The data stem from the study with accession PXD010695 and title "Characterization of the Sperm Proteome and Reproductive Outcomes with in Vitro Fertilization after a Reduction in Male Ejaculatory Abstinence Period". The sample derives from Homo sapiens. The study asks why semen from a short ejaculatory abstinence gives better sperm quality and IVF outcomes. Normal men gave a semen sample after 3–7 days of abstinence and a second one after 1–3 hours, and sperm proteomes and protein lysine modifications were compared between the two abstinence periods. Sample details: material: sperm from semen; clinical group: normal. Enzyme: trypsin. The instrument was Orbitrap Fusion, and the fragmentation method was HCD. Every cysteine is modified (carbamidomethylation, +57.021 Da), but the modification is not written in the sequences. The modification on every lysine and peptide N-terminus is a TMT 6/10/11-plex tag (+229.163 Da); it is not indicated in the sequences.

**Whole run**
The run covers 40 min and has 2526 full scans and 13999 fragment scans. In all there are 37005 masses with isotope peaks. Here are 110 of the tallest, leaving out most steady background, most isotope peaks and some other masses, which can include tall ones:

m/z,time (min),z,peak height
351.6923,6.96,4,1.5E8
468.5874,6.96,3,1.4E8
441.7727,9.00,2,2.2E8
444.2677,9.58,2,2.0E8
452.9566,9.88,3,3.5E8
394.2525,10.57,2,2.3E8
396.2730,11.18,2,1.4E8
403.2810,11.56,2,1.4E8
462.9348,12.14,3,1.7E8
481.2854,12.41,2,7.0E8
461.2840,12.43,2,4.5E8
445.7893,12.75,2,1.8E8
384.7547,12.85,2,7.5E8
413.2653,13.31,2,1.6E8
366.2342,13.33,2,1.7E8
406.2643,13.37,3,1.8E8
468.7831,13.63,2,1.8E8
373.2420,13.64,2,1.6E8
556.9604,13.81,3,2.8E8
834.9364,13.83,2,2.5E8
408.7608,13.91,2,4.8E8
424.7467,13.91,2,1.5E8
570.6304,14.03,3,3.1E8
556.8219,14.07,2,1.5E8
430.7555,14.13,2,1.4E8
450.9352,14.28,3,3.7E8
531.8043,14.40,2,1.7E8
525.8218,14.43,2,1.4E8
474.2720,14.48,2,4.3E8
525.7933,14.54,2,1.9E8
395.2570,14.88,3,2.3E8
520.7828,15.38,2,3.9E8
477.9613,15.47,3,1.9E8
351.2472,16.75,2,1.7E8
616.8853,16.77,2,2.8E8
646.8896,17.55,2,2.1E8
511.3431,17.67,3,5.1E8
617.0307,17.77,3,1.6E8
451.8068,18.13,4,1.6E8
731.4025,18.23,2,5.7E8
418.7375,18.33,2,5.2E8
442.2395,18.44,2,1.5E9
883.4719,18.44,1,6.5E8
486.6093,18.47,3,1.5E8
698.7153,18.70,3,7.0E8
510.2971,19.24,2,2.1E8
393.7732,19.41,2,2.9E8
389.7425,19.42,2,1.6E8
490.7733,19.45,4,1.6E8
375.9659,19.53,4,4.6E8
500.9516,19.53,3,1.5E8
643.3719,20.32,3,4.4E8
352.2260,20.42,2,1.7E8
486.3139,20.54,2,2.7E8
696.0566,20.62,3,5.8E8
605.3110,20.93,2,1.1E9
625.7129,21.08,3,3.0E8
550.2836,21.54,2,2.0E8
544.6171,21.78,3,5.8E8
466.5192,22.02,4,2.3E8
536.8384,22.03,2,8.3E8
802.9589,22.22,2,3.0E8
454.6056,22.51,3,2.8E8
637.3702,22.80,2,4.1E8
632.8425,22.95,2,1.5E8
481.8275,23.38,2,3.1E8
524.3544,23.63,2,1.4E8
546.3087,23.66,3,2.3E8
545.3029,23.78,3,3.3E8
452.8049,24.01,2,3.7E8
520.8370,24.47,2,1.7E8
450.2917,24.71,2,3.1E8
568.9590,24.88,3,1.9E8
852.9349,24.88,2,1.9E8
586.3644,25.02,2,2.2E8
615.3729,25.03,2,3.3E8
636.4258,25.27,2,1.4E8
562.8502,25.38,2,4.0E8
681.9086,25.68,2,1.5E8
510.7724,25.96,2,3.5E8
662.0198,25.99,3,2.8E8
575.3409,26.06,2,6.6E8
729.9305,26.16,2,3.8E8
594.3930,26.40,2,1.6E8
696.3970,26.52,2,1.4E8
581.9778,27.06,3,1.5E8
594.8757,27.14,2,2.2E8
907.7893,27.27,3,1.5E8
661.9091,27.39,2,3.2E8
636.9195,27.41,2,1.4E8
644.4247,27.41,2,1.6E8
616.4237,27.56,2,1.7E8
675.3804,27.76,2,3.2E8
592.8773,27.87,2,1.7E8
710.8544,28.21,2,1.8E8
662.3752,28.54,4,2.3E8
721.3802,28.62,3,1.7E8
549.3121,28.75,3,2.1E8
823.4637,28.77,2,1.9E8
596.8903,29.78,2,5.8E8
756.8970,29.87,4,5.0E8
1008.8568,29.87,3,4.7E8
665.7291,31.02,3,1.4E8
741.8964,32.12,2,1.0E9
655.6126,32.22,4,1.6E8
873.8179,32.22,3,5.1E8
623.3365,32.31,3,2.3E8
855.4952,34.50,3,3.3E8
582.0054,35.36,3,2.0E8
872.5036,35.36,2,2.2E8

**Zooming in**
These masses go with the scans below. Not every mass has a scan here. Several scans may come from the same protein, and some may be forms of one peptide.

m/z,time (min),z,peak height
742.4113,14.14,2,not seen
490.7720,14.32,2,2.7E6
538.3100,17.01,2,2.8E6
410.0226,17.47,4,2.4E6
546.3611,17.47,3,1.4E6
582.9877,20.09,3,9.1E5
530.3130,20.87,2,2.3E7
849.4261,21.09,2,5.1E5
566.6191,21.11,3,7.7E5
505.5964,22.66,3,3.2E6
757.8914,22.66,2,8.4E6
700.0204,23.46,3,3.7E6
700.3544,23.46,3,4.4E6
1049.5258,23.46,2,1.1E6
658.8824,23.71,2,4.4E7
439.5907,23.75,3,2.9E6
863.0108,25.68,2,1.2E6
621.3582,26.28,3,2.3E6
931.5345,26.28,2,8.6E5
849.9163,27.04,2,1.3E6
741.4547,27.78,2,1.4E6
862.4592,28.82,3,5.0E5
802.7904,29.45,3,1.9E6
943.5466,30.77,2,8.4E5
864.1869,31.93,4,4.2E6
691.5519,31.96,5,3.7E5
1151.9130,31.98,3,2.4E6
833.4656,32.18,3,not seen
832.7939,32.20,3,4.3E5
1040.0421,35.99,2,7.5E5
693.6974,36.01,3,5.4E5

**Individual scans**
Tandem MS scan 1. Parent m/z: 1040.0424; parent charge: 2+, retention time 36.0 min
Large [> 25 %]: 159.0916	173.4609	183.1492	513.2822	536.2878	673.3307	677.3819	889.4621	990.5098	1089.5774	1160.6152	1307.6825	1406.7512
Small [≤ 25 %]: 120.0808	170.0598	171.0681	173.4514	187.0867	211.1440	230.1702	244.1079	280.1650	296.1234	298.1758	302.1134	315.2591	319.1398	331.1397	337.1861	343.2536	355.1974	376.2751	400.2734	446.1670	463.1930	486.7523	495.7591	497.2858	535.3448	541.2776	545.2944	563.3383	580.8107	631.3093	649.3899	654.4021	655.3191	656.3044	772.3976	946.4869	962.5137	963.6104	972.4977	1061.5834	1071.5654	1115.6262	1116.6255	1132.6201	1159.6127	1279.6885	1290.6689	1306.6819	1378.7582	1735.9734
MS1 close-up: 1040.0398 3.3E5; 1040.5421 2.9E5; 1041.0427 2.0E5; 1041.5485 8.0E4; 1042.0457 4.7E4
Proposed peptide: IGYNPDTVAFVPISGWN (very strong)
From: Elongation factor 1-alpha 1 (EEF1A1, P68104) (or a close relative)
Fragment matches:
- immonium F, 120.0808
- immonium W, 159.0916
- int. PI-CO, 183.1492
- int. PI, 211.1440
- intact tag, 230.1702
- int. GW, 244.1079
- int. PIS-H2O, 280.1650
- int. PIS, 298.1758
- y(2)-NH3+, 302.1134
- a(1)+, 315.2591
- y(2)+, 319.1398
- int. SGW, 331.1397
- b(1)+, 343.2536
- int. PISG, 355.1974
- b(2)+, 400.2734
- y(4)-NH3+, 446.1670
- y(4)+, 463.1930
- a(3)+, 535.3448
- int. PISGW, 541.2776
- b(3)+, 563.3383
- int. PDTVAF, 631.3093
- a(4)+, 649.3899
- y(6)-H2O+, 655.3191
- y(6)-NH3+, 656.3044
- y(6)+, 673.3307
- b(4)+, 677.3819
- y(7)+, 772.3976
- b(6)+, 889.4621
- a(7)+, 962.5137
- b(7)-H2O+, 972.4977
- b(7)+, 990.5098
- a(8)+, 1061.5834
- b(8)-H2O+, 1071.5654
- b(8)+, 1089.5774
- a(9)+, 1132.6201
- b(9)+, 1160.6152
- a(10)+, 1279.6885
- b(10)+, 1307.6825
- a(11)+, 1378.7582
- b(11)+, 1406.7512

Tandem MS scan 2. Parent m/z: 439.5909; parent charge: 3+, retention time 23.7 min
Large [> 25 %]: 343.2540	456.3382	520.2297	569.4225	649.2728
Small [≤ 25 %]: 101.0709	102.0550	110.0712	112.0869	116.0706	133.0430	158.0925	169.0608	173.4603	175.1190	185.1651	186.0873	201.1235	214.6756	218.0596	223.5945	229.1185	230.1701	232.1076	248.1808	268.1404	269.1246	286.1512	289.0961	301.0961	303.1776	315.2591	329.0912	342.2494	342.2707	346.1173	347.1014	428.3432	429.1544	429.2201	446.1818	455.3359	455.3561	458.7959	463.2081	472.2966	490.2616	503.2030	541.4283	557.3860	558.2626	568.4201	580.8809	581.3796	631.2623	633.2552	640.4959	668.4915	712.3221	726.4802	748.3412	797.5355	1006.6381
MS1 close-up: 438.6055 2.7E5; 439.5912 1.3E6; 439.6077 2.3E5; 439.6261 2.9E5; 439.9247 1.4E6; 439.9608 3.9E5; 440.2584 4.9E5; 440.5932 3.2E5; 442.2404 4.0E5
Proposed peptide: LIIVEGCQR (very strong)
From: Sodium/potassium-transporting ATPase subunit alpha-3 (ATP1A3, P13637) (or a close relative)
Fragment matches:
- immonium Q, 101.0709
- immonium E, 102.0550
- immonium R-NH3, 112.0869
- immonium C(cam), 133.0430
- y(1)-NH3+, 158.0925
- y(1)+, 175.1190
- int. VE-CO, 201.1235
- int. GC, 218.0596
- y(3)-NH3++, 223.5945
- int. VE, 229.1185
- intact tag, 230.1701
- y(3)++, 232.1076
- y(2)-NH3+, 286.1512
- int. CQ, 289.0961
- y(2)+, 303.1776
- a(1)+, 315.2591
- int. EGC-H2O, 329.0912
- b(1)+, 343.2540
- int. GCQ, 346.1173
- int. EGC, 347.1014
- a(2)+, 428.3432
- y(3)-NH3+, 446.1818
- b(2)+, 456.3382
- y(3)+, 463.2081
- y(4)-NH3+, 503.2030
- y(4)+, 520.2297
- a(3)+, 541.4283
- b(3)+, 569.4225
- y(5)-H2O+, 631.2623
- a(4)+, 640.4959
- y(5)+, 649.2728
- b(4)+, 668.4915
- y(6)+, 748.3412
- b(5)+, 797.5355

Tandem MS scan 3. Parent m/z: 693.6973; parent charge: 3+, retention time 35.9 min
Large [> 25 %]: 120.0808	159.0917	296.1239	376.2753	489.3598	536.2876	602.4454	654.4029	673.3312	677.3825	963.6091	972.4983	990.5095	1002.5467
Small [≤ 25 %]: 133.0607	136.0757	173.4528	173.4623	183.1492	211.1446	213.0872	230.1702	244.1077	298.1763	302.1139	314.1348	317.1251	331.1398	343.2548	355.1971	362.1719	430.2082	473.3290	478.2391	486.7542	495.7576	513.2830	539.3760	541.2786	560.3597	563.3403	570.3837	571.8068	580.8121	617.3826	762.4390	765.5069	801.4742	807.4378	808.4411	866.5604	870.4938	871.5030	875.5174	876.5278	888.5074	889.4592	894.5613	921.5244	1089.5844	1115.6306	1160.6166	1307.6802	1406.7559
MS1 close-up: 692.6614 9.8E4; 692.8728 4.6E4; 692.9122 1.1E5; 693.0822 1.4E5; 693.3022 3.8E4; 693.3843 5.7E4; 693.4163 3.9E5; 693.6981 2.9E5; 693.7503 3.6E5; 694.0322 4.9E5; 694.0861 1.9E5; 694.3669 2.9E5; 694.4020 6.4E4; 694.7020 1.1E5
Same neutral mass as scan 1, in a different charge state and at about the same time. Shared peaks include that scan's b(4)+, b(6)+, b(7)+, b(8)+, b(9)+, b(10)+, b(11)+ and y(6)+.
Proposed peptide: IGYNPDTVAFVPISGWN (very strong)
From: Elongation factor 1-alpha 1 (EEF1A1, P68104) (or a close relative)
Fragment matches:
- immonium F, 120.0808
- y(1)+, 133.0607
- immonium Y, 136.0757
- immonium W, 159.0917
- intact tag, 230.1702
- int. PDT-H2O, 296.1239
- int. PIS, 298.1763
- y(2)-NH3+, 302.1139
- int. PDT, 314.1348
- int. SGW, 331.1398
- b(1)+, 343.2548
- int. PISG, 355.1971
- int. PISGW, 541.2786
- b(3)+, 563.3403
- y(6)+, 673.3312
- b(4)+, 677.3825
- b(6)+, 889.4592
- b(7)-H2O+, 972.4983
- b(7)+, 990.5095
- b(8)+, 1089.5844
- b(9)+, 1160.6166
- b(10)+, 1307.6802
- b(11)+, 1406.7559

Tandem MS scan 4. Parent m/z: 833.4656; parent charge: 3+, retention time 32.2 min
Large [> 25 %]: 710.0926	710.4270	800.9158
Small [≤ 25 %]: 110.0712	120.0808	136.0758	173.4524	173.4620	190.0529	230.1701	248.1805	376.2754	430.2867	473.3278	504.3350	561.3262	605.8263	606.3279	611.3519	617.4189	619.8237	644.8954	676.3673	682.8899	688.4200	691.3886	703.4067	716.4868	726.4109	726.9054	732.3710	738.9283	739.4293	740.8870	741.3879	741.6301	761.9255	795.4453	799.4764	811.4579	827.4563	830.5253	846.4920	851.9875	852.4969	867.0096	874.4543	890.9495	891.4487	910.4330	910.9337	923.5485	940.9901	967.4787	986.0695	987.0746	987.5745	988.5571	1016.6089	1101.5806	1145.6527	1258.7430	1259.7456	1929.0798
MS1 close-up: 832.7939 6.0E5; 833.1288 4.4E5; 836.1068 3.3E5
Proposed peptide: SLMPSEINHLEWNVLQK via the M+2 peak (very strong)
From: Spermatogenesis-associated protein 31D3 (SPATA31D3, P0C874) (or a close relative)
Fragment matches:
- immonium H, 110.0712
- intact tag, 230.1701
- y(1)+, 376.2754
- b(2)+, 430.2867
- y(2)+, 504.3350
- b(3)+, 561.3262
- y(3)+, 617.4189
- b(9)++, 619.8237
- b(10)++, 676.3673
- y(4)+, 716.4868
- b(11)-NH3++, 732.3710
- b(11)++, 740.8870
- b(11)++ isotope, 741.3879
- y(5)+, 830.5253
- b(6)+, 874.4543
- b(13)++, 890.9495
- b(13)++ isotope, 891.4487
- y(6)+, 1016.6089
- b(8)+, 1101.5806
- y(7)+, 1145.6527
- y(8)+, 1258.7430
- y(8)+ isotope, 1259.7456

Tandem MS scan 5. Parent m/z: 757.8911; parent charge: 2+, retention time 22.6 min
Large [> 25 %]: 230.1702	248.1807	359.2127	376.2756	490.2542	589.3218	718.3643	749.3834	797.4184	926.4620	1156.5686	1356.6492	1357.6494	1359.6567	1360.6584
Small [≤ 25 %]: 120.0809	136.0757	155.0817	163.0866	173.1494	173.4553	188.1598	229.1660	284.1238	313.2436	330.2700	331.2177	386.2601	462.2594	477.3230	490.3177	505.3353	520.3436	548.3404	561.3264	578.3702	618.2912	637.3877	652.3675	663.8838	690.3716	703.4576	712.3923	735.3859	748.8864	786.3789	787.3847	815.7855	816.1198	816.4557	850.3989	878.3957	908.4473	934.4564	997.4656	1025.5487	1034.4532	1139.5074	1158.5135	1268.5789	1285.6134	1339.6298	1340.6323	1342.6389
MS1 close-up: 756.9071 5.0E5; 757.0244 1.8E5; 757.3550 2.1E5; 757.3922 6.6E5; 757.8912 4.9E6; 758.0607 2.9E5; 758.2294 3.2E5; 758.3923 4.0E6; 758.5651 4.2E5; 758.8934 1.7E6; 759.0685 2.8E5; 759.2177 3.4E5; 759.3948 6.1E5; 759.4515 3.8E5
Proposed peptide: EMVECFNK (very strong)
From: Delta(3,5)-Delta(2,4)-dienoyl-CoA isomerase, mitochondrial (ECH1, Q13011)
Fragment matches:
- immonium F, 120.0809
- intact tag, 230.1702
- a(1)+, 331.2177
- b(1)+, 359.2127
- y(1)+, 376.2756
- a(2)+, 462.2594
- b(2)+, 490.2542
- y(2)+, 490.3177
- a(3)+, 561.3264
- b(3)+, 589.3218
- y(3)+, 637.3877
- a(4)+, 690.3716
- b(4)+, 718.3643
- parent-H2O++, 748.8864
- parent-NH3++, 749.3834
- y(4)+, 797.4184
- a(5)+, 850.3989
- b(5)+, 878.3957
- y(5)-H2O+, 908.4473
- y(5)+, 926.4620
- b(7)+, 1139.5074
- y(7)+, 1156.5686

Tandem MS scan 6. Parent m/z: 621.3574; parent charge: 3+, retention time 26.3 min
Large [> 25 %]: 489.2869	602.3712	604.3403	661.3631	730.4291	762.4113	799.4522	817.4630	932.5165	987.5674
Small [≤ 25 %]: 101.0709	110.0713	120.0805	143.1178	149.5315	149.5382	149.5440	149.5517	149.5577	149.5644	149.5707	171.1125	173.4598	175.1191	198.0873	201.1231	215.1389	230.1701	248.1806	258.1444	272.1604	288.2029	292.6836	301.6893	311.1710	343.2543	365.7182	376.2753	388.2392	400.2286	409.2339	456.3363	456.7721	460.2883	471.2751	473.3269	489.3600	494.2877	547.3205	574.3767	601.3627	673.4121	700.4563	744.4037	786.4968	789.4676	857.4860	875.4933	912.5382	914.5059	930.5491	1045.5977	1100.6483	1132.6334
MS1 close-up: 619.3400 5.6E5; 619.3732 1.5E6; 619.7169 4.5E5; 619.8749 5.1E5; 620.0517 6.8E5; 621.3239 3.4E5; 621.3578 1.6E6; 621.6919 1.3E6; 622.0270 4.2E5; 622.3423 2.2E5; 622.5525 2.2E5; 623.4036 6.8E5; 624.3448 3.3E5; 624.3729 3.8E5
Proposed peptide: GTTLQSLGLTGGSATIR (very strong)
From: Tether containing UBX domain for GLUT4 (ASPSCR1, Q9BZE9)
Fragment matches:
- immonium Q, 101.0709
- int. LG-CO, 143.1178
- int. LG, 171.1125
- y(1)+, 175.1191
- int. SL, 201.1231
- int. TL, 215.1389
- intact tag, 230.1701
- int. SLG, 258.1444
- int. GLT, 272.1604
- y(2)+, 288.2029
- b(2)+, 388.2392
- y(4)+, 460.2883
- b(3)-H2O+, 471.2751
- b(3)+, 489.2869
- y(5)+, 547.3205
- a(4)+, 574.3767
- b(4)+, 602.3712
- y(6)+, 604.3403
- y(7)+, 661.3631
- b(5)+, 730.4291
- y(8)-H2O+, 744.4037
- y(8)+, 762.4113
- a(6)+, 789.4676
- b(6)-H2O+, 799.4522
- b(6)+, 817.4630
- y(9)-H2O+, 857.4860
- y(9)+, 875.4933
- b(7)-H2O+, 912.5382
- y(10)-H2O+, 914.5059
- b(7)+, 930.5491
- y(10)+, 932.5165
- b(8)+, 987.5674
- y(11)+, 1045.5977
- b(9)+, 1100.6483
- y(12)+, 1132.6334

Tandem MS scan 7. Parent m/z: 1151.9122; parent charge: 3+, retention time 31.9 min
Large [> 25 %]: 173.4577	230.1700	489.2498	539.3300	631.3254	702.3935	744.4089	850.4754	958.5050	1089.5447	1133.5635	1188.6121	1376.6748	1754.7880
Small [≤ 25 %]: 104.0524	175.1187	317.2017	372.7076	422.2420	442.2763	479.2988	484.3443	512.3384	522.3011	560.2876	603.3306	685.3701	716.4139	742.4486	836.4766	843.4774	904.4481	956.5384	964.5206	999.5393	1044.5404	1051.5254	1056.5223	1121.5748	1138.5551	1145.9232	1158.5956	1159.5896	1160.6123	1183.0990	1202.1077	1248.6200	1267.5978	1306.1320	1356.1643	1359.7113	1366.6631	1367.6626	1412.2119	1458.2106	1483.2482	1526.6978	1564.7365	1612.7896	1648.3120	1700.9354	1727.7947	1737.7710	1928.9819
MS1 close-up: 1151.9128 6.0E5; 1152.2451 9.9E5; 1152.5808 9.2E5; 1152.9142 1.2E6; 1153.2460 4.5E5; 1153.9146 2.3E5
Proposed peptide: SGDAAIVDMVPGKPMCVESFSDYPPLGR (very strong)
From: Elongation factor 1-alpha 1 (EEF1A1, P68104) (or a close relative)
Fragment matches:
- immonium M, 104.0524
- y(1)+, 175.1187
- intact tag, 230.1700
- b(1)+, 317.2017
- y(4)+, 442.2763
- b(3)+, 489.2498
- int. PGK, 512.3384
- y(5)-NH3+, 522.3011
- y(5)+, 539.3300
- b(4)+, 560.2876
- a(5)+, 603.3306
- b(5)+, 631.3254
- y(6)-NH3+, 685.3701
- y(6)+, 702.3935
- a(6)+, 716.4139
- b(6)+, 744.4089
- b(7)+, 843.4774
- b(13)++, 850.4754
- y(8)+, 904.4481
- b(8)+, 958.5050
- b(15)++, 964.5206
- b(16)++, 1044.5404
- y(9)+, 1051.5254
- y(16)++, 1056.5223
- b(9)+, 1089.5447
- y(18)++, 1133.5635
- y(10)+, 1138.5551
- b(18)++, 1158.5956
- a(10)+, 1160.6123
- y(19)++, 1183.0990
- b(10)+, 1188.6121
- b(19)++, 1202.1077
- y(20)++, 1248.6200
- y(11)+, 1267.5978
- y(21)++, 1306.1320
- y(12)+, 1366.6631
- b(22)-H2O++, 1367.6626
- b(22)++, 1376.6748
- y(23)++, 1412.2119
- b(23)++, 1458.2106
- y(25)++, 1483.2482
- y(13)+, 1526.6978
- y(15)-NH3+, 1737.7710
- y(15)+, 1754.7880

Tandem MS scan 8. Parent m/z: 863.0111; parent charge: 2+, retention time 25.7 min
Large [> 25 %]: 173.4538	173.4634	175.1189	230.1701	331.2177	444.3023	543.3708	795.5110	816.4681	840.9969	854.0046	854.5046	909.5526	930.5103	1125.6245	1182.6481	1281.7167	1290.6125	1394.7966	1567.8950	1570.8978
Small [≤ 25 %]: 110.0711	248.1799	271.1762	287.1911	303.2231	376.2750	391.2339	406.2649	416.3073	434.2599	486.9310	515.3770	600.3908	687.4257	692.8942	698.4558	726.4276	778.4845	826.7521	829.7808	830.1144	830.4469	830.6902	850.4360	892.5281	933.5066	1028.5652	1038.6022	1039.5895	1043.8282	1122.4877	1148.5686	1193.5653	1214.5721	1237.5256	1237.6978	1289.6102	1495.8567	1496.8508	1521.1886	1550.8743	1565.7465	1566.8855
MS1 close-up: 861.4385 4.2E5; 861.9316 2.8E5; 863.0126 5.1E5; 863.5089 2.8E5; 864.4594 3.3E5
Proposed peptide: TLVGSENPPLTVIR (very strong)
From: Ras GTPase-activating-like protein IQGAP2 (IQGAP2, Q13576)
Fragment matches:
- y(1)+, 175.1189
- intact tag, 230.1701
- y(2)-NH3+, 271.1762
- a(1)+, 303.2231
- b(1)+, 331.2177
- a(2)+, 416.3073
- b(2)+, 444.3023
- a(3)+, 515.3770
- b(3)+, 543.3708
- b(4)+, 600.3908
- b(5)+, 687.4257
- y(6)+, 698.4558
- y(7)-NH3+, 778.4845
- y(7)+, 795.5110
- b(6)+, 816.4681
- parent-H2O++, 854.0046
- parent-H2O++ isotope, 854.5046
- y(8)-NH3+, 892.5281
- y(8)+, 909.5526
- b(7)+, 930.5103
- y(9)+, 1038.6022
- y(10)+, 1125.6245
- y(11)+, 1182.6481
- b(10)+, 1237.6978
- y(12)+, 1281.7167
- y(13)+, 1394.7966

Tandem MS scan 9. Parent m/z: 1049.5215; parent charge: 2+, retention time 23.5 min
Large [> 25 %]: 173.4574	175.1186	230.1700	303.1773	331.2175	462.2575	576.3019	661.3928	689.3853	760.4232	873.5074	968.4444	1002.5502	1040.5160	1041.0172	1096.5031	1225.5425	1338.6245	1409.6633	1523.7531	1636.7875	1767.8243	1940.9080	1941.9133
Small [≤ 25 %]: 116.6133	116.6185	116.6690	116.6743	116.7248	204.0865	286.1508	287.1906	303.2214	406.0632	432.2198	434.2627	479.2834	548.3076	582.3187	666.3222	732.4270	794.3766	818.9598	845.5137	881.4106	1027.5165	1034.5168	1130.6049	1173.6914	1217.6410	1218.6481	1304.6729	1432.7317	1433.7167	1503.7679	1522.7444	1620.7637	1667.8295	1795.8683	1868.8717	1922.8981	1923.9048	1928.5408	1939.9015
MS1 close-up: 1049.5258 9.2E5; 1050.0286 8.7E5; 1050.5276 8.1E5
Proposed peptide: TMNLAIEQSSQAYEQR (very strong)
From: Coiled-coil domain-containing protein 63 (CCDC63, Q8NA47)
Fragment matches:
- y(1)+, 175.1186
- intact tag, 230.1700
- y(2)-NH3+, 286.1508
- y(2)+, 303.1773
- a(1)+, 303.2214
- b(1)+, 331.2175
- y(3)+, 432.2198
- a(2)+, 434.2627
- b(2)+, 462.2575
- a(3)+, 548.3076
- b(3)+, 576.3019
- a(4)+, 661.3928
- y(5)+, 666.3222
- b(4)+, 689.3853
- a(5)+, 732.4270
- b(5)+, 760.4232
- y(6)+, 794.3766
- a(6)+, 845.5137
- b(6)+, 873.5074
- y(7)+, 881.4106
- y(8)+, 968.4444
- b(7)+, 1002.5502
- parent-H2O++, 1040.5160
- parent-NH3++, 1041.0172
- y(9)+, 1096.5031
- b(8)+, 1130.6049
- b(9)+, 1217.6410
- b(9)+ isotope, 1218.6481
- y(10)+, 1225.5425
- b(10)+, 1304.6729
- y(11)+, 1338.6245
- y(12)+, 1409.6633
- b(11)+, 1432.7317
- b(12)+, 1503.7679
- y(13)+, 1522.7444
- y(13)+ isotope, 1523.7531
- y(14)+, 1636.7875
- y(15)+, 1767.8243
- b(14)+, 1795.8683

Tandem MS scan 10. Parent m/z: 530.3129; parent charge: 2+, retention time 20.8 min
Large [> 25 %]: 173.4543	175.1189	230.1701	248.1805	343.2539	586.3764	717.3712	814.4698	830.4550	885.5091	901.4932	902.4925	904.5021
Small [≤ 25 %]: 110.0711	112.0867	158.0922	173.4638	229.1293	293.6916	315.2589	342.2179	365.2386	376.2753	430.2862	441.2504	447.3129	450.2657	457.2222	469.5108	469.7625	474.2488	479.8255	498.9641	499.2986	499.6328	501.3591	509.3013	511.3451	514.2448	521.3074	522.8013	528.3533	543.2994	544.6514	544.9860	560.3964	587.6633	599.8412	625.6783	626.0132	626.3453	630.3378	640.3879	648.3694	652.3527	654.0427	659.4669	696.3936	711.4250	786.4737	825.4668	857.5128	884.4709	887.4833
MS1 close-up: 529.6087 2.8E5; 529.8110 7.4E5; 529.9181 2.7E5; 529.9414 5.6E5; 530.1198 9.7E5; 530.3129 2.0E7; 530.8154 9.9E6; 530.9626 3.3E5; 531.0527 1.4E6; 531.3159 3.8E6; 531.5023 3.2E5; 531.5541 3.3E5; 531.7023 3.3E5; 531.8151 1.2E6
Proposed peptide: LSVGPMAR (very strong)
From: Fatty-acid amide hydrolase 1 (FAAH, O00519)
Fragment matches:
- immonium R-NH3, 112.0867
- y(1)-NH3+, 158.0922
- y(1)+, 175.1189
- y(2)-NH3+, 229.1293
- intact tag, 230.1701
- a(1)+, 315.2589
- b(1)+, 343.2539
- b(2)+, 430.2862
- y(4)-NH3+, 457.2222
- y(4)+, 474.2488
- a(3)+, 501.3591
- b(3)-H2O+, 511.3451
- y(5)-NH3+, 514.2448
- parent-H2O++, 521.3074
- b(4)+, 586.3764
- y(6)+, 630.3378
- y(7)+, 717.3712
- a(6)+, 786.4737
- b(6)+, 814.4698
- a(7)+, 857.5128
- b(7)+, 885.5091

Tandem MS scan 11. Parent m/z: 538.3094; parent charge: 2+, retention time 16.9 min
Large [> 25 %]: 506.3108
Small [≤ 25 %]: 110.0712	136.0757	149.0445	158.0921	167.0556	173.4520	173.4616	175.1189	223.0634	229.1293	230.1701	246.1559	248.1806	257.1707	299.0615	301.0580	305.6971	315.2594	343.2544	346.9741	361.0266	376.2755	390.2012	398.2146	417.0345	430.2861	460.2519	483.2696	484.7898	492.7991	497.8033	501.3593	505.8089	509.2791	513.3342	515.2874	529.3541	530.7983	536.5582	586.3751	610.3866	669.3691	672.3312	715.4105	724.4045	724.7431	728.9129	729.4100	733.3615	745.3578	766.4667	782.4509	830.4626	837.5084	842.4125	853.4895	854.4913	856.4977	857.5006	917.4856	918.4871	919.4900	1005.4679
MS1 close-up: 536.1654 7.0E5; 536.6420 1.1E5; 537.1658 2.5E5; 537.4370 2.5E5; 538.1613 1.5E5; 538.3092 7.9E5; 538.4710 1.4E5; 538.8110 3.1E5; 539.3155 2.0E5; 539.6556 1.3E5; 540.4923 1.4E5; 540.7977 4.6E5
Relative to scan 10, the neutral mass is about 15.99 Da heavier. Shared peaks include that scan's b(1)+, b(2)+, b(4)+ and y(1)+. Shifted by that mass: scan 10's b(6)+ to 830.4626, y(7)+ to 733.3615.
Proposed peptide: LSVGPM(+15.99)AR (strong)
From: Fatty-acid amide hydrolase 1 (FAAH, O00519)
Fragment matches:
- y(1)-NH3+, 158.0921
- y(1)+, 175.1189
- y(2)-NH3+, 229.1293
- intact tag, 230.1701
- y(2)+, 246.1559
- a(1)+, 315.2594
- b(1)+, 343.2544
- b(2)+, 430.2861
- y(5)-CH4SO+, 483.2696
- a(3)+, 501.3593
- parent-CH4SO++, 506.3108
- b(3)+, 529.3541
- b(4)+, 586.3751
- y(7)-CH4SO+, 669.3691
- y(7)+, 733.3615
- b(6)-CH4SO+, 766.4667
- b(6)+, 830.4626

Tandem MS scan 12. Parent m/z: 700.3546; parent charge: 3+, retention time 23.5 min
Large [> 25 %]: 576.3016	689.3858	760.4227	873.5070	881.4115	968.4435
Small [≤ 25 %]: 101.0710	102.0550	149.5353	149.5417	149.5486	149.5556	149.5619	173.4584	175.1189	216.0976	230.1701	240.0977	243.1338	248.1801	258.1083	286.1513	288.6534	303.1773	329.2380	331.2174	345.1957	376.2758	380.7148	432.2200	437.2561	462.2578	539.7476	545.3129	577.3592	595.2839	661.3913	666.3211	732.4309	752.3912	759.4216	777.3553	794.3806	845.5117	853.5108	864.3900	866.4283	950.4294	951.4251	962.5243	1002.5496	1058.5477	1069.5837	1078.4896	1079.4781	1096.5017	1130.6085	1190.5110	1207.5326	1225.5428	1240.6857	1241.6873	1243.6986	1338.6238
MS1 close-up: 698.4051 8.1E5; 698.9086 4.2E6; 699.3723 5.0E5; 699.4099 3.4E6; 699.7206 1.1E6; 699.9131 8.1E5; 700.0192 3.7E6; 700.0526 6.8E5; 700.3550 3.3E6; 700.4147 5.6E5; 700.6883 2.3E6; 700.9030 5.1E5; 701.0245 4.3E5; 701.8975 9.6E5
Proposed peptide: TMNLAIEQSSQAYEQR via the M+1 peak (very strong)
From: Coiled-coil domain-containing protein 63 (CCDC63, Q8NA47)
Fragment matches:
- immonium Q, 101.0710
- immonium E, 102.0550
- y(1)+, 175.1189
- int. QS, 216.0976
- intact tag, 230.1701
- int. EQ-H2O, 240.0977
- int. IE, 243.1338
- int. EQ, 258.1083
- y(2)-NH3+, 286.1513
- y(2)+, 303.1773
- b(1)+, 331.2174
- y(3)+, 432.2200
- b(2)+, 462.2578
- y(9)-H2O++, 539.7476
- b(3)+, 576.3016
- y(4)+, 595.2839
- a(4)+, 661.3913
- y(5)+, 666.3211
- b(4)+, 689.3858
- a(5)+, 732.4309
- b(5)+, 760.4227
- y(6)-NH3+, 777.3553
- y(6)+, 794.3806
- a(6)+, 845.5117
- y(7)-NH3+, 864.3900
- b(6)+, 873.5070
- y(7)+, 881.4115
- y(8)-H2O+, 950.4294
- y(8)-NH3+, 951.4251
- y(8)+, 968.4435
- b(7)+, 1002.5496
- y(9)-H2O+, 1078.4896
- y(9)-NH3+, 1079.4781
- y(9)+, 1096.5017
- b(8)+, 1130.6085
- y(10)-H2O+, 1207.5326
- y(10)+, 1225.5428
- y(11)+, 1338.6238

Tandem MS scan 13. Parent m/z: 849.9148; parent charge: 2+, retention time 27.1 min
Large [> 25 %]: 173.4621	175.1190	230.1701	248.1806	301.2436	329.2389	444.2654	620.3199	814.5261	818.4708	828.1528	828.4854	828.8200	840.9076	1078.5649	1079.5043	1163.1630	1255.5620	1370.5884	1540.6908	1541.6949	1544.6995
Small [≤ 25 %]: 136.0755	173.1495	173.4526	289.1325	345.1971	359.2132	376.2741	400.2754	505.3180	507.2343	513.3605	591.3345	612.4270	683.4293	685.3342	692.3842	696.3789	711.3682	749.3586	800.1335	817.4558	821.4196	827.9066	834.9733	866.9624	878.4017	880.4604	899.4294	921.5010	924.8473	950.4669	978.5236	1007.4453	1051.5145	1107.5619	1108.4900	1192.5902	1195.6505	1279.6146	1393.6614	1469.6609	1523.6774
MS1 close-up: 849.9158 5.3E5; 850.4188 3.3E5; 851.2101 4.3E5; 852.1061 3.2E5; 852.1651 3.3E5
Proposed peptide: VDFTEEEISNMR (very strong)
From: Ras GTPase-activating-like protein IQGAP2 (IQGAP2, Q13576)
Fragment matches:
- y(1)+, 175.1190
- intact tag, 230.1701
- y(2)-NH3+, 289.1325
- a(1)+, 301.2436
- b(1)+, 329.2389
- b(2)+, 444.2654
- y(4)+, 507.2343
- b(3)+, 591.3345
- y(5)+, 620.3199
- b(4)+, 692.3842
- y(6)+, 749.3586
- b(5)+, 821.4196
- parent-H2O++, 840.9076
- y(7)+, 878.4017
- b(6)+, 950.4669
- y(8)+, 1007.4453
- a(7)+, 1051.5145
- b(7)+, 1079.5043
- y(9)+, 1108.4900
- b(8)+, 1192.5902
- y(10)+, 1255.5620
- b(9)+, 1279.6146
- y(11)+, 1370.5884
- b(10)+, 1393.6614

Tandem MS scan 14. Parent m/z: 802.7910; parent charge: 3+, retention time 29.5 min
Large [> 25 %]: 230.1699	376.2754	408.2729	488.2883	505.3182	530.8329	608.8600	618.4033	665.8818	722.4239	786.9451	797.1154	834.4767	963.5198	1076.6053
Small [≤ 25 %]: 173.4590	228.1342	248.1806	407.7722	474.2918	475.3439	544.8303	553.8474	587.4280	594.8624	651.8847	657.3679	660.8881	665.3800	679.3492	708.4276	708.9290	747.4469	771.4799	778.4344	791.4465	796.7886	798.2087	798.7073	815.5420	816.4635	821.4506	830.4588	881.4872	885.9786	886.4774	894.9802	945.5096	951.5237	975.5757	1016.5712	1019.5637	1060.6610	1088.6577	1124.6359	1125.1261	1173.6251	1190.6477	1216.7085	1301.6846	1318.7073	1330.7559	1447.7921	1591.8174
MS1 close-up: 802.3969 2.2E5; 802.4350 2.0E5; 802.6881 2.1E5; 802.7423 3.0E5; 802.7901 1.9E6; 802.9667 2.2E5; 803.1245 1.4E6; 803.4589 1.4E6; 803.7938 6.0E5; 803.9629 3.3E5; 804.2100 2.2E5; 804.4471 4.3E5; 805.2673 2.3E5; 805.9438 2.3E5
Proposed peptide: KLDCIQNLESEIEK (very strong)
From: Transcription regulator protein BACH1 (BACH1, O14867)
Fragment matches:
- int. NL, 228.1342
- intact tag, 230.1699
- y(1)+, 376.2754
- b(3)++, 408.2729
- b(4)++, 488.2883
- y(2)+, 505.3182
- b(5)++, 544.8303
- b(1)+, 587.4280
- b(6)++, 608.8600
- y(3)+, 618.4033
- b(7)-NH3++, 657.3679
- b(7)++, 665.8818
- b(8)++, 722.4239
- y(4)+, 747.4469
- b(9)-NH3++, 778.4344
- b(9)++, 786.9451
- parent-H2O+++, 796.7886
- parent-NH3+++, 797.1154
- b(3)+, 815.5420
- y(5)-H2O+, 816.4635
- b(10)-H2O++, 821.4506
- b(10)++, 830.4588
- y(5)+, 834.4767
- b(11)-H2O++, 885.9786
- b(11)-NH3++, 886.4774
- b(11)++, 894.9802
- y(6)-H2O+, 945.5096
- b(12)++, 951.5237
- y(6)+, 963.5198
- b(4)+, 975.5757
- a(5)+, 1060.6610
- y(7)+, 1076.6053
- b(5)+, 1088.6577
- y(8)-NH3+, 1173.6251
- y(8)+, 1190.6477
- b(6)+, 1216.7085
- y(9)-NH3+, 1301.6846
- y(9)+, 1318.7073
- b(7)+, 1330.7559
- y(11)+, 1591.8174

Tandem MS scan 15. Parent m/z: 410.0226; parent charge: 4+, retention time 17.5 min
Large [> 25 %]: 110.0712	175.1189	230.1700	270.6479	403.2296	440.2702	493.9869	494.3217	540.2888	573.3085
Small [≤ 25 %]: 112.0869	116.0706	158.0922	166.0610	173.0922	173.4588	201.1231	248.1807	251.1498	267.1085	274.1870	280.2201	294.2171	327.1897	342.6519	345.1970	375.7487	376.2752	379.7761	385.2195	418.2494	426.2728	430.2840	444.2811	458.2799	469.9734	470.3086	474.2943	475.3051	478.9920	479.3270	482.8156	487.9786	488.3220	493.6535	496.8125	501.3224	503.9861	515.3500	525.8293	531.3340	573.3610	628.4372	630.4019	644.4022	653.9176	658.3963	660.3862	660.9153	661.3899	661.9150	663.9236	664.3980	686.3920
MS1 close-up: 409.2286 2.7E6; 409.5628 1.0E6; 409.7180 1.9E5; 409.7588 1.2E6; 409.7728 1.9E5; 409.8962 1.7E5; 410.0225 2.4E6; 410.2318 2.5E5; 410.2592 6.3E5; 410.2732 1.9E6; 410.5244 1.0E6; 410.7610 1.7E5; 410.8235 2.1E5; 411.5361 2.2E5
Proposed peptide: KYEIIKR (strong)
From: NudC domain-containing protein 1 (NUDCD1, Q96RS6)
Fragment matches:
- immonium R-NH3, 112.0869
- y(1)-NH3+, 158.0922
- y(1)+, 175.1189
- intact tag, 230.1700
- b(1)++, 294.2171
- b(2)++, 375.7487
- y(4)++, 379.7761
- b(3)++, 440.2702
- b(6)+++, 488.3220
- b(4)++, 496.8125
- y(2)-NH3+, 515.3500
- y(6)++, 525.8293
- y(3)-NH3+, 628.4372

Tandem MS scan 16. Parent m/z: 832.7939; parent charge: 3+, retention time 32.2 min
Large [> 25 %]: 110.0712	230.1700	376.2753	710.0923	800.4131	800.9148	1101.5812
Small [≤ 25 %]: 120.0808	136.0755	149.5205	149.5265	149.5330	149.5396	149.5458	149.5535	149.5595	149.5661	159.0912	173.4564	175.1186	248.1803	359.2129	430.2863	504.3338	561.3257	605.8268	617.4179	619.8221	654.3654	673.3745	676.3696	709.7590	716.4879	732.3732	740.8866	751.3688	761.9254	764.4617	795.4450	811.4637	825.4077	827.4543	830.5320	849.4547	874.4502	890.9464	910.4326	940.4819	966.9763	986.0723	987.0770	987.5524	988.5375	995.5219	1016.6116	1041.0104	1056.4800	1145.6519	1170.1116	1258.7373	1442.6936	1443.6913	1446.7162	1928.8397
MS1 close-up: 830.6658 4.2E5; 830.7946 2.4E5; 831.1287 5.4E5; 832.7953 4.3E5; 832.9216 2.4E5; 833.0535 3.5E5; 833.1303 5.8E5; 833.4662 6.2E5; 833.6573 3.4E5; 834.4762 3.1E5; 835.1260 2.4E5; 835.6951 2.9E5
Proposed peptide: SLMPSEINHLEWNVLQK (very strong)
From: Spermatogenesis-associated protein 31D3 (SPATA31D3, P0C874) (or a close relative)
Fragment matches:
- immonium H, 110.0712
- immonium W, 159.0912
- intact tag, 230.1700
- y(1)+, 376.2753
- b(2)+, 430.2863
- y(2)+, 504.3338
- b(3)+, 561.3257
- y(3)+, 617.4179
- b(9)++, 619.8221
- b(10)++, 676.3696
- y(4)+, 716.4879
- b(11)-NH3++, 732.3732
- b(11)++, 740.8866
- b(12)-NH3++, 825.4077
- y(5)+, 830.5320
- b(6)+, 874.4502
- b(13)++, 890.9464
- b(14)++, 940.4819
- y(6)+, 1016.6116
- b(8)+, 1101.5812
- y(7)+, 1145.6519
- y(8)+, 1258.7373

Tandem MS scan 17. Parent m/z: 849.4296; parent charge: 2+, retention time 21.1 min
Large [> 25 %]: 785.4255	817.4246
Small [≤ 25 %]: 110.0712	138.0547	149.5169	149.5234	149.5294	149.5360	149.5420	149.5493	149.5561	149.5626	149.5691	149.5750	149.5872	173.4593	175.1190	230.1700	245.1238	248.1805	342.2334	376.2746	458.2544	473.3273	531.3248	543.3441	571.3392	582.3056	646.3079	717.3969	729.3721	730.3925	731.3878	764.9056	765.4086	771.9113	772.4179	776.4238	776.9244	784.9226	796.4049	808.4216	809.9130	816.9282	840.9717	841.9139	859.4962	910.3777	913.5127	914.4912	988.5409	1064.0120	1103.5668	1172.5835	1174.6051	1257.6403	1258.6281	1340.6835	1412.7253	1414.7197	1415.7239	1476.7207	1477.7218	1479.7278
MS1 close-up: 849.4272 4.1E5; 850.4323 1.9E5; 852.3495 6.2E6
Proposed peptide: M(+15.99)M(+15.99)ADEALGSGLVSR (strong)
From: Delta(3,5)-Delta(2,4)-dienoyl-CoA isomerase, mitochondrial (ECH1, Q13011)
Fragment matches:
- y(1)+, 175.1190
- intact tag, 230.1700
- y(2)-NH3+, 245.1238
- y(5)+, 531.3248
- b(4)-CH4SO+, 646.3079
- parent-CH4SO++, 817.4246
- y(9)+, 859.4962
- b(6)+, 910.3777
- y(10)+, 988.5409
- y(11)+, 1103.5668
- y(12)+, 1174.6051
- y(13)-CH4SO+, 1257.6403

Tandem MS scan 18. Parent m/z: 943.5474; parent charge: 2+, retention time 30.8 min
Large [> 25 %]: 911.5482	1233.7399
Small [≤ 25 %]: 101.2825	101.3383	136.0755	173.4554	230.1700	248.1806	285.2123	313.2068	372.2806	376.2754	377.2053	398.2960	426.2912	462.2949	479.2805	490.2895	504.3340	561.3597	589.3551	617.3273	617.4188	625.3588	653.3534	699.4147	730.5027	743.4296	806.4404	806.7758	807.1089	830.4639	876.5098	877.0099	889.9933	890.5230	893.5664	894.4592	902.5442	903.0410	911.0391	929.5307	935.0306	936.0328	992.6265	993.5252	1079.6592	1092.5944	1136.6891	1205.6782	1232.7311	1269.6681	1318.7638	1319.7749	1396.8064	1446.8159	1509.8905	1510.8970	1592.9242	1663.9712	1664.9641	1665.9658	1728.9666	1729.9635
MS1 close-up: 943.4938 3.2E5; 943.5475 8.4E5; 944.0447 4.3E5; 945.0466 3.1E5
Proposed peptide: M(+15.99)LYPGSVYLLQK (very strong)
From: Phosphatidylserine lipase ABHD16A (ABHD16A, O95870)
Fragment matches:
- immonium Y, 136.0755
- intact tag, 230.1700
- y(1)+, 376.2754
- b(1)+, 377.2053
- b(2)-CH4SO+, 426.2912
- a(2)+, 462.2949
- b(2)+, 490.2895
- y(2)+, 504.3340
- b(3)-CH4SO+, 589.3551
- int. PGSVYL, 617.3273
- y(3)+, 617.4188
- a(3)+, 625.3588
- b(3)+, 653.3534
- y(4)+, 730.5027
- b(5)-CH4SO+, 743.4296
- b(6)-CH4SO+, 830.4639
- y(5)+, 893.5664
- b(6)+, 894.4592
- parent-CH4SO++, 911.5482
- b(7)-CH4SO+, 929.5307
- parent-NH3++, 935.0306
- y(6)+, 992.6265
- b(7)+, 993.5252
- y(7)+, 1079.6592
- b(8)-CH4SO+, 1092.5944
- y(8)+, 1136.6891
- b(9)-CH4SO+, 1205.6782
- y(9)+, 1233.7399
- b(9)+, 1269.6681
- b(10)-CH4SO+, 1318.7638
- b(10)-CH4SO+ isotope, 1319.7749
- y(10)+, 1396.8064
- b(11)-CH4SO+, 1446.8159
- y(11)+, 1509.8905
- y(11)+ isotope, 1510.8970

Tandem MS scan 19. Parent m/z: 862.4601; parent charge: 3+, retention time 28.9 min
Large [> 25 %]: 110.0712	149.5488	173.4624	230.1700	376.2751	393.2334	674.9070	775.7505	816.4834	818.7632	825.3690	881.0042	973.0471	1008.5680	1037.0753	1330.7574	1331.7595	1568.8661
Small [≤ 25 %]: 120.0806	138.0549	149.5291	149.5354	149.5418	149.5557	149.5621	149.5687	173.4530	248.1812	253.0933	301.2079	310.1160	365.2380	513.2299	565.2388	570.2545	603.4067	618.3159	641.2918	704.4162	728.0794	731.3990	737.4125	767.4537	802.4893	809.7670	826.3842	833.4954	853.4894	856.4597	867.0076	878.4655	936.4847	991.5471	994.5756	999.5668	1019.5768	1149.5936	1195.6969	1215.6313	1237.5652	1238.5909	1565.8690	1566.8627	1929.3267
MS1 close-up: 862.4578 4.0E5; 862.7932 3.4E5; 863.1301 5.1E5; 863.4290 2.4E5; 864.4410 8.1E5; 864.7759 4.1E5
Proposed peptide: AMEGIFIKPSVEPSAGHDEL (very strong)
From: Stromal cell-derived factor 2-like protein 1 (SDF2L1, Q9HCN8)
Fragment matches:
- immonium H, 110.0712
- immonium F, 120.0806
- intact tag, 230.1700
- int. HD, 253.0933
- b(1)+, 301.2079
- int. GHD, 310.1160
- y(4)+, 513.2299
- int. PSAGHD, 565.2388
- y(5)+, 570.2545
- b(4)+, 618.3159
- y(6)+, 641.2918
- b(8)++, 674.9070
- b(5)+, 731.3990
- b(11)++, 816.4834
- y(8)+, 825.3690
- parent-H2O+++, 856.4597
- b(6)+, 878.4655
- b(12)++, 881.0042
- b(14)++, 973.0471
- b(7)+, 991.5471
- b(15)-H2O++, 999.5668
- b(15)++, 1008.5680
- b(16)++, 1037.0753
- y(12)+, 1237.5652

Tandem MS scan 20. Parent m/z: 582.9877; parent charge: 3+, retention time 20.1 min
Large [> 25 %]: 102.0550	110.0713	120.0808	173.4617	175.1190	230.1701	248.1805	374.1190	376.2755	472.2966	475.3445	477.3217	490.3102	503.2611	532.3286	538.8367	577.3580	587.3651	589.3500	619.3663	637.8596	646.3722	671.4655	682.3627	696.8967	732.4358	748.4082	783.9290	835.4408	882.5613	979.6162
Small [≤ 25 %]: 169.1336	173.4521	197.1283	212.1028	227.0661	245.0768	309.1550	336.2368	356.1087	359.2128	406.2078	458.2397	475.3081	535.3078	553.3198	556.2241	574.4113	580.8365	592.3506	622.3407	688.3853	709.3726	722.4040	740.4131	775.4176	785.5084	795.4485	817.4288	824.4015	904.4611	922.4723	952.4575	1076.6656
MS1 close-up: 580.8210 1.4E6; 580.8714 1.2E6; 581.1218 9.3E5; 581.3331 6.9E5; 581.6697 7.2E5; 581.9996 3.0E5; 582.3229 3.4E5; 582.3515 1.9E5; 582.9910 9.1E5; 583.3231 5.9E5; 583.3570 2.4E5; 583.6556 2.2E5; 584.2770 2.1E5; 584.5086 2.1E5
Proposed peptide: no reliable match

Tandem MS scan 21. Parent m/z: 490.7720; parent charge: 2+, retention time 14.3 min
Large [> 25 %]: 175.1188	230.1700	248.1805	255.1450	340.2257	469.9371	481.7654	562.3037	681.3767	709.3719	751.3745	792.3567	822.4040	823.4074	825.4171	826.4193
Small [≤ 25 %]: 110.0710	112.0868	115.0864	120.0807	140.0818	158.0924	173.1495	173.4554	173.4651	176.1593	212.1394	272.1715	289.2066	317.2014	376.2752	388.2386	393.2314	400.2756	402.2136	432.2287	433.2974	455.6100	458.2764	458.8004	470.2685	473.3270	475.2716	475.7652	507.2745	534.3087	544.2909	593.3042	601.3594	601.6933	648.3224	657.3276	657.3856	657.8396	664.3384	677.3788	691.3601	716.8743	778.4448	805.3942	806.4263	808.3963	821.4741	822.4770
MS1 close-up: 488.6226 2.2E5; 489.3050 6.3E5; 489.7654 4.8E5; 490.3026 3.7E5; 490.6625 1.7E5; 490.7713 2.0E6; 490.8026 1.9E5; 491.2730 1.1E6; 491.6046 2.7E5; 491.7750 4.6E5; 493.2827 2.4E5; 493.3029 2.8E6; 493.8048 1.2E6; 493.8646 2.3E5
Proposed peptide: SASSFPR (very strong)
From: Spermatogenesis-associated protein 31D3 (SPATA31D3, P0C874) (or a close relative)
Fragment matches:
- immonium R-NH3, 112.0868
- immonium F, 120.0807
- y(1)-NH3+, 158.0924
- y(1)+, 175.1188
- intact tag, 230.1700
- y(2)-NH3+, 255.1450
- y(2)+, 272.1715
- a(1)+, 289.2066
- b(1)+, 317.2014
- b(2)+, 388.2386
- y(3)-NH3+, 402.2136
- b(3)+, 475.2716
- parent-H2O++, 481.7654
- a(4)+, 534.3087
- b(4)-H2O+, 544.2909
- b(4)+, 562.3037
- y(5)+, 593.3042
- y(6)+, 664.3384
- a(5)+, 681.3767
- b(5)-H2O+, 691.3601
- b(5)+, 709.3719
- b(6)+, 806.4263

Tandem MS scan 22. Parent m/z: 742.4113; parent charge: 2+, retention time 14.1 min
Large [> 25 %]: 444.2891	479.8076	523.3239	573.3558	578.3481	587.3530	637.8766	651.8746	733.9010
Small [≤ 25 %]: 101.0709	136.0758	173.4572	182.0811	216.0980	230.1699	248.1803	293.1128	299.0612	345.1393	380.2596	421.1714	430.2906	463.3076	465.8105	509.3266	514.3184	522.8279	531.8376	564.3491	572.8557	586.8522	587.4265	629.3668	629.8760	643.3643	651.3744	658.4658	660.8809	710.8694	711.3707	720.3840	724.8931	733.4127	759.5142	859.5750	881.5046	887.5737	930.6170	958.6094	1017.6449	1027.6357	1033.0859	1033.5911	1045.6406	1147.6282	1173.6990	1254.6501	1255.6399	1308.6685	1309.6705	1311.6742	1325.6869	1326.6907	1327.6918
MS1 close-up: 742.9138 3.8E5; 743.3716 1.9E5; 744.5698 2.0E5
Proposed peptide: KATQASQEY (very strong)
From: Histone H2AX (H2AX, P16104)
Fragment matches:
- immonium Q, 101.0709
- immonium Y, 136.0758
- y(1)+, 182.0811
- int. SQ, 216.0980
- intact tag, 230.1699
- y(2)-H2O+, 293.1128
- int. SQE, 345.1393
- y(3)-H2O+, 421.1714
- b(4)++, 444.2891
- b(5)++, 479.8076
- b(6)-H2O++, 514.3184
- b(6)++, 523.3239
- b(7)-H2O++, 578.3481
- b(7)++, 587.3530
- b(1)+, 587.4265
- b(8)-NH3++, 643.3643
- b(8)++, 651.8746
- b(2)+, 658.4658
- parent-H2O++, 733.4127
- parent-NH3++, 733.9010
- b(3)+, 759.5142
- a(4)+, 859.5750
- b(4)+, 887.5737
- a(5)+, 930.6170
- b(5)+, 958.6094
- a(6)+, 1017.6449
- b(6)-H2O+, 1027.6357
- b(6)+, 1045.6406
- b(7)+, 1173.6990

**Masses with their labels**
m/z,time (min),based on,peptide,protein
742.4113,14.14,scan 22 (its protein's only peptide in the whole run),KATQASQEY,H2AX (rests on one peptide)
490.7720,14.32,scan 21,SASSFPR,SPATA31D3 (or a close relative)
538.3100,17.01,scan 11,LSVGPM(+15.99)AR,FAAH
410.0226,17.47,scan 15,KYEIIKR,NUDCD1
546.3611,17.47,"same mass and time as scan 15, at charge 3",KYEIIKR,NUDCD1
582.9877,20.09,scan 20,unlabelled,-
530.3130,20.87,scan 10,LSVGPMAR,FAAH
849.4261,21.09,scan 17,M(+15.99)M(+15.99)ADEALGSGLVSR,ECH1
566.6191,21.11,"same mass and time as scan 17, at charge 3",M(+15.99)M(+15.99)ADEALGSGLVSR,ECH1
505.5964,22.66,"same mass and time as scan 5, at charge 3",EMVECFNK,ECH1
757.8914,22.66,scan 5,EMVECFNK,ECH1
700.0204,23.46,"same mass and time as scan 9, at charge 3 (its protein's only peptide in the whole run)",TMNLAIEQSSQAYEQR,CCDC63 (rests on one peptide)
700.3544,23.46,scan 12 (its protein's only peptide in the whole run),TMNLAIEQSSQAYEQR via the M+1 peak,CCDC63 (rests on one peptide)
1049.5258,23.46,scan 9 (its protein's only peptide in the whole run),TMNLAIEQSSQAYEQR,CCDC63 (rests on one peptide)
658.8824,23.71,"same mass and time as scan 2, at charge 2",LIIVEGCQR,ATP1A3 (or a close relative)
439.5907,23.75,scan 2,LIIVEGCQR,ATP1A3 (or a close relative)
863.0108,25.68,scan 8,TLVGSENPPLTVIR,IQGAP2
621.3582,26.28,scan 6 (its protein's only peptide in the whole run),GTTLQSLGLTGGSATIR,ASPSCR1 (rests on one peptide)
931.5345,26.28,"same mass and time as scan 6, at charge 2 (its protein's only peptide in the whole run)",GTTLQSLGLTGGSATIR,ASPSCR1 (rests on one peptide)
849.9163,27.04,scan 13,VDFTEEEISNMR,IQGAP2
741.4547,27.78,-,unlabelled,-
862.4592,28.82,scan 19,AMEGIFIKPSVEPSAGHDEL,SDF2L1
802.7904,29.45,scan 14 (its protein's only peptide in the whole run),KLDCIQNLESEIEK,BACH1 (rests on one peptide)
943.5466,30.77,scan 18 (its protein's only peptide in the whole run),M(+15.99)LYPGSVYLLQK,ABHD16A (rests on one peptide)
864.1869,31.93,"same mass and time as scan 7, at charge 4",SGDAAIVDMVPGKPMCVESFSDYPPLGR,EEF1A1 (or a close relative)
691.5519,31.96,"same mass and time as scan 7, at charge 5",SGDAAIVDMVPGKPMCVESFSDYPPLGR,EEF1A1 (or a close relative)
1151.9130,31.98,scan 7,SGDAAIVDMVPGKPMCVESFSDYPPLGR,EEF1A1 (or a close relative)
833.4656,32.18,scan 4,SLMPSEINHLEWNVLQK via the M+2 peak,SPATA31D3 (or a close relative)
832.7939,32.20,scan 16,SLMPSEINHLEWNVLQK,SPATA31D3 (or a close relative)
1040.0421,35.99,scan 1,IGYNPDTVAFVPISGWN,EEF1A1 (or a close relative)
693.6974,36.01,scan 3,IGYNPDTVAFVPISGWN,EEF1A1 (or a close relative)

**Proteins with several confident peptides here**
- Scans 1, 3 and 7: 2 peptides of Elongation factor 1-alpha 1 (EEF1A1, P68104). These scans cover residues 181-197 and 396-423 of its 462 residues. Each could also come from a close relative.
- Scans 4, 16 and 21: 2 peptides of Spermatogenesis-associated protein 31D3 (SPATA31D3, P0C874). These scans cover residues 612-628 and 745-751 of its 917 residues. Each could also come from a close relative.
- Scans 5 and 17: 2 peptides of Delta(3,5)-Delta(2,4)-dienoyl-CoA isomerase, mitochondrial (ECH1, Q13011). These scans cover residues 88-95 and 232-245 of its 328 residues.
- Scans 8 and 13: 2 peptides of Ras GTPase-activating-like protein IQGAP2 (IQGAP2, Q13576). These scans cover residues 172-183 and 772-785 of its 1575 residues.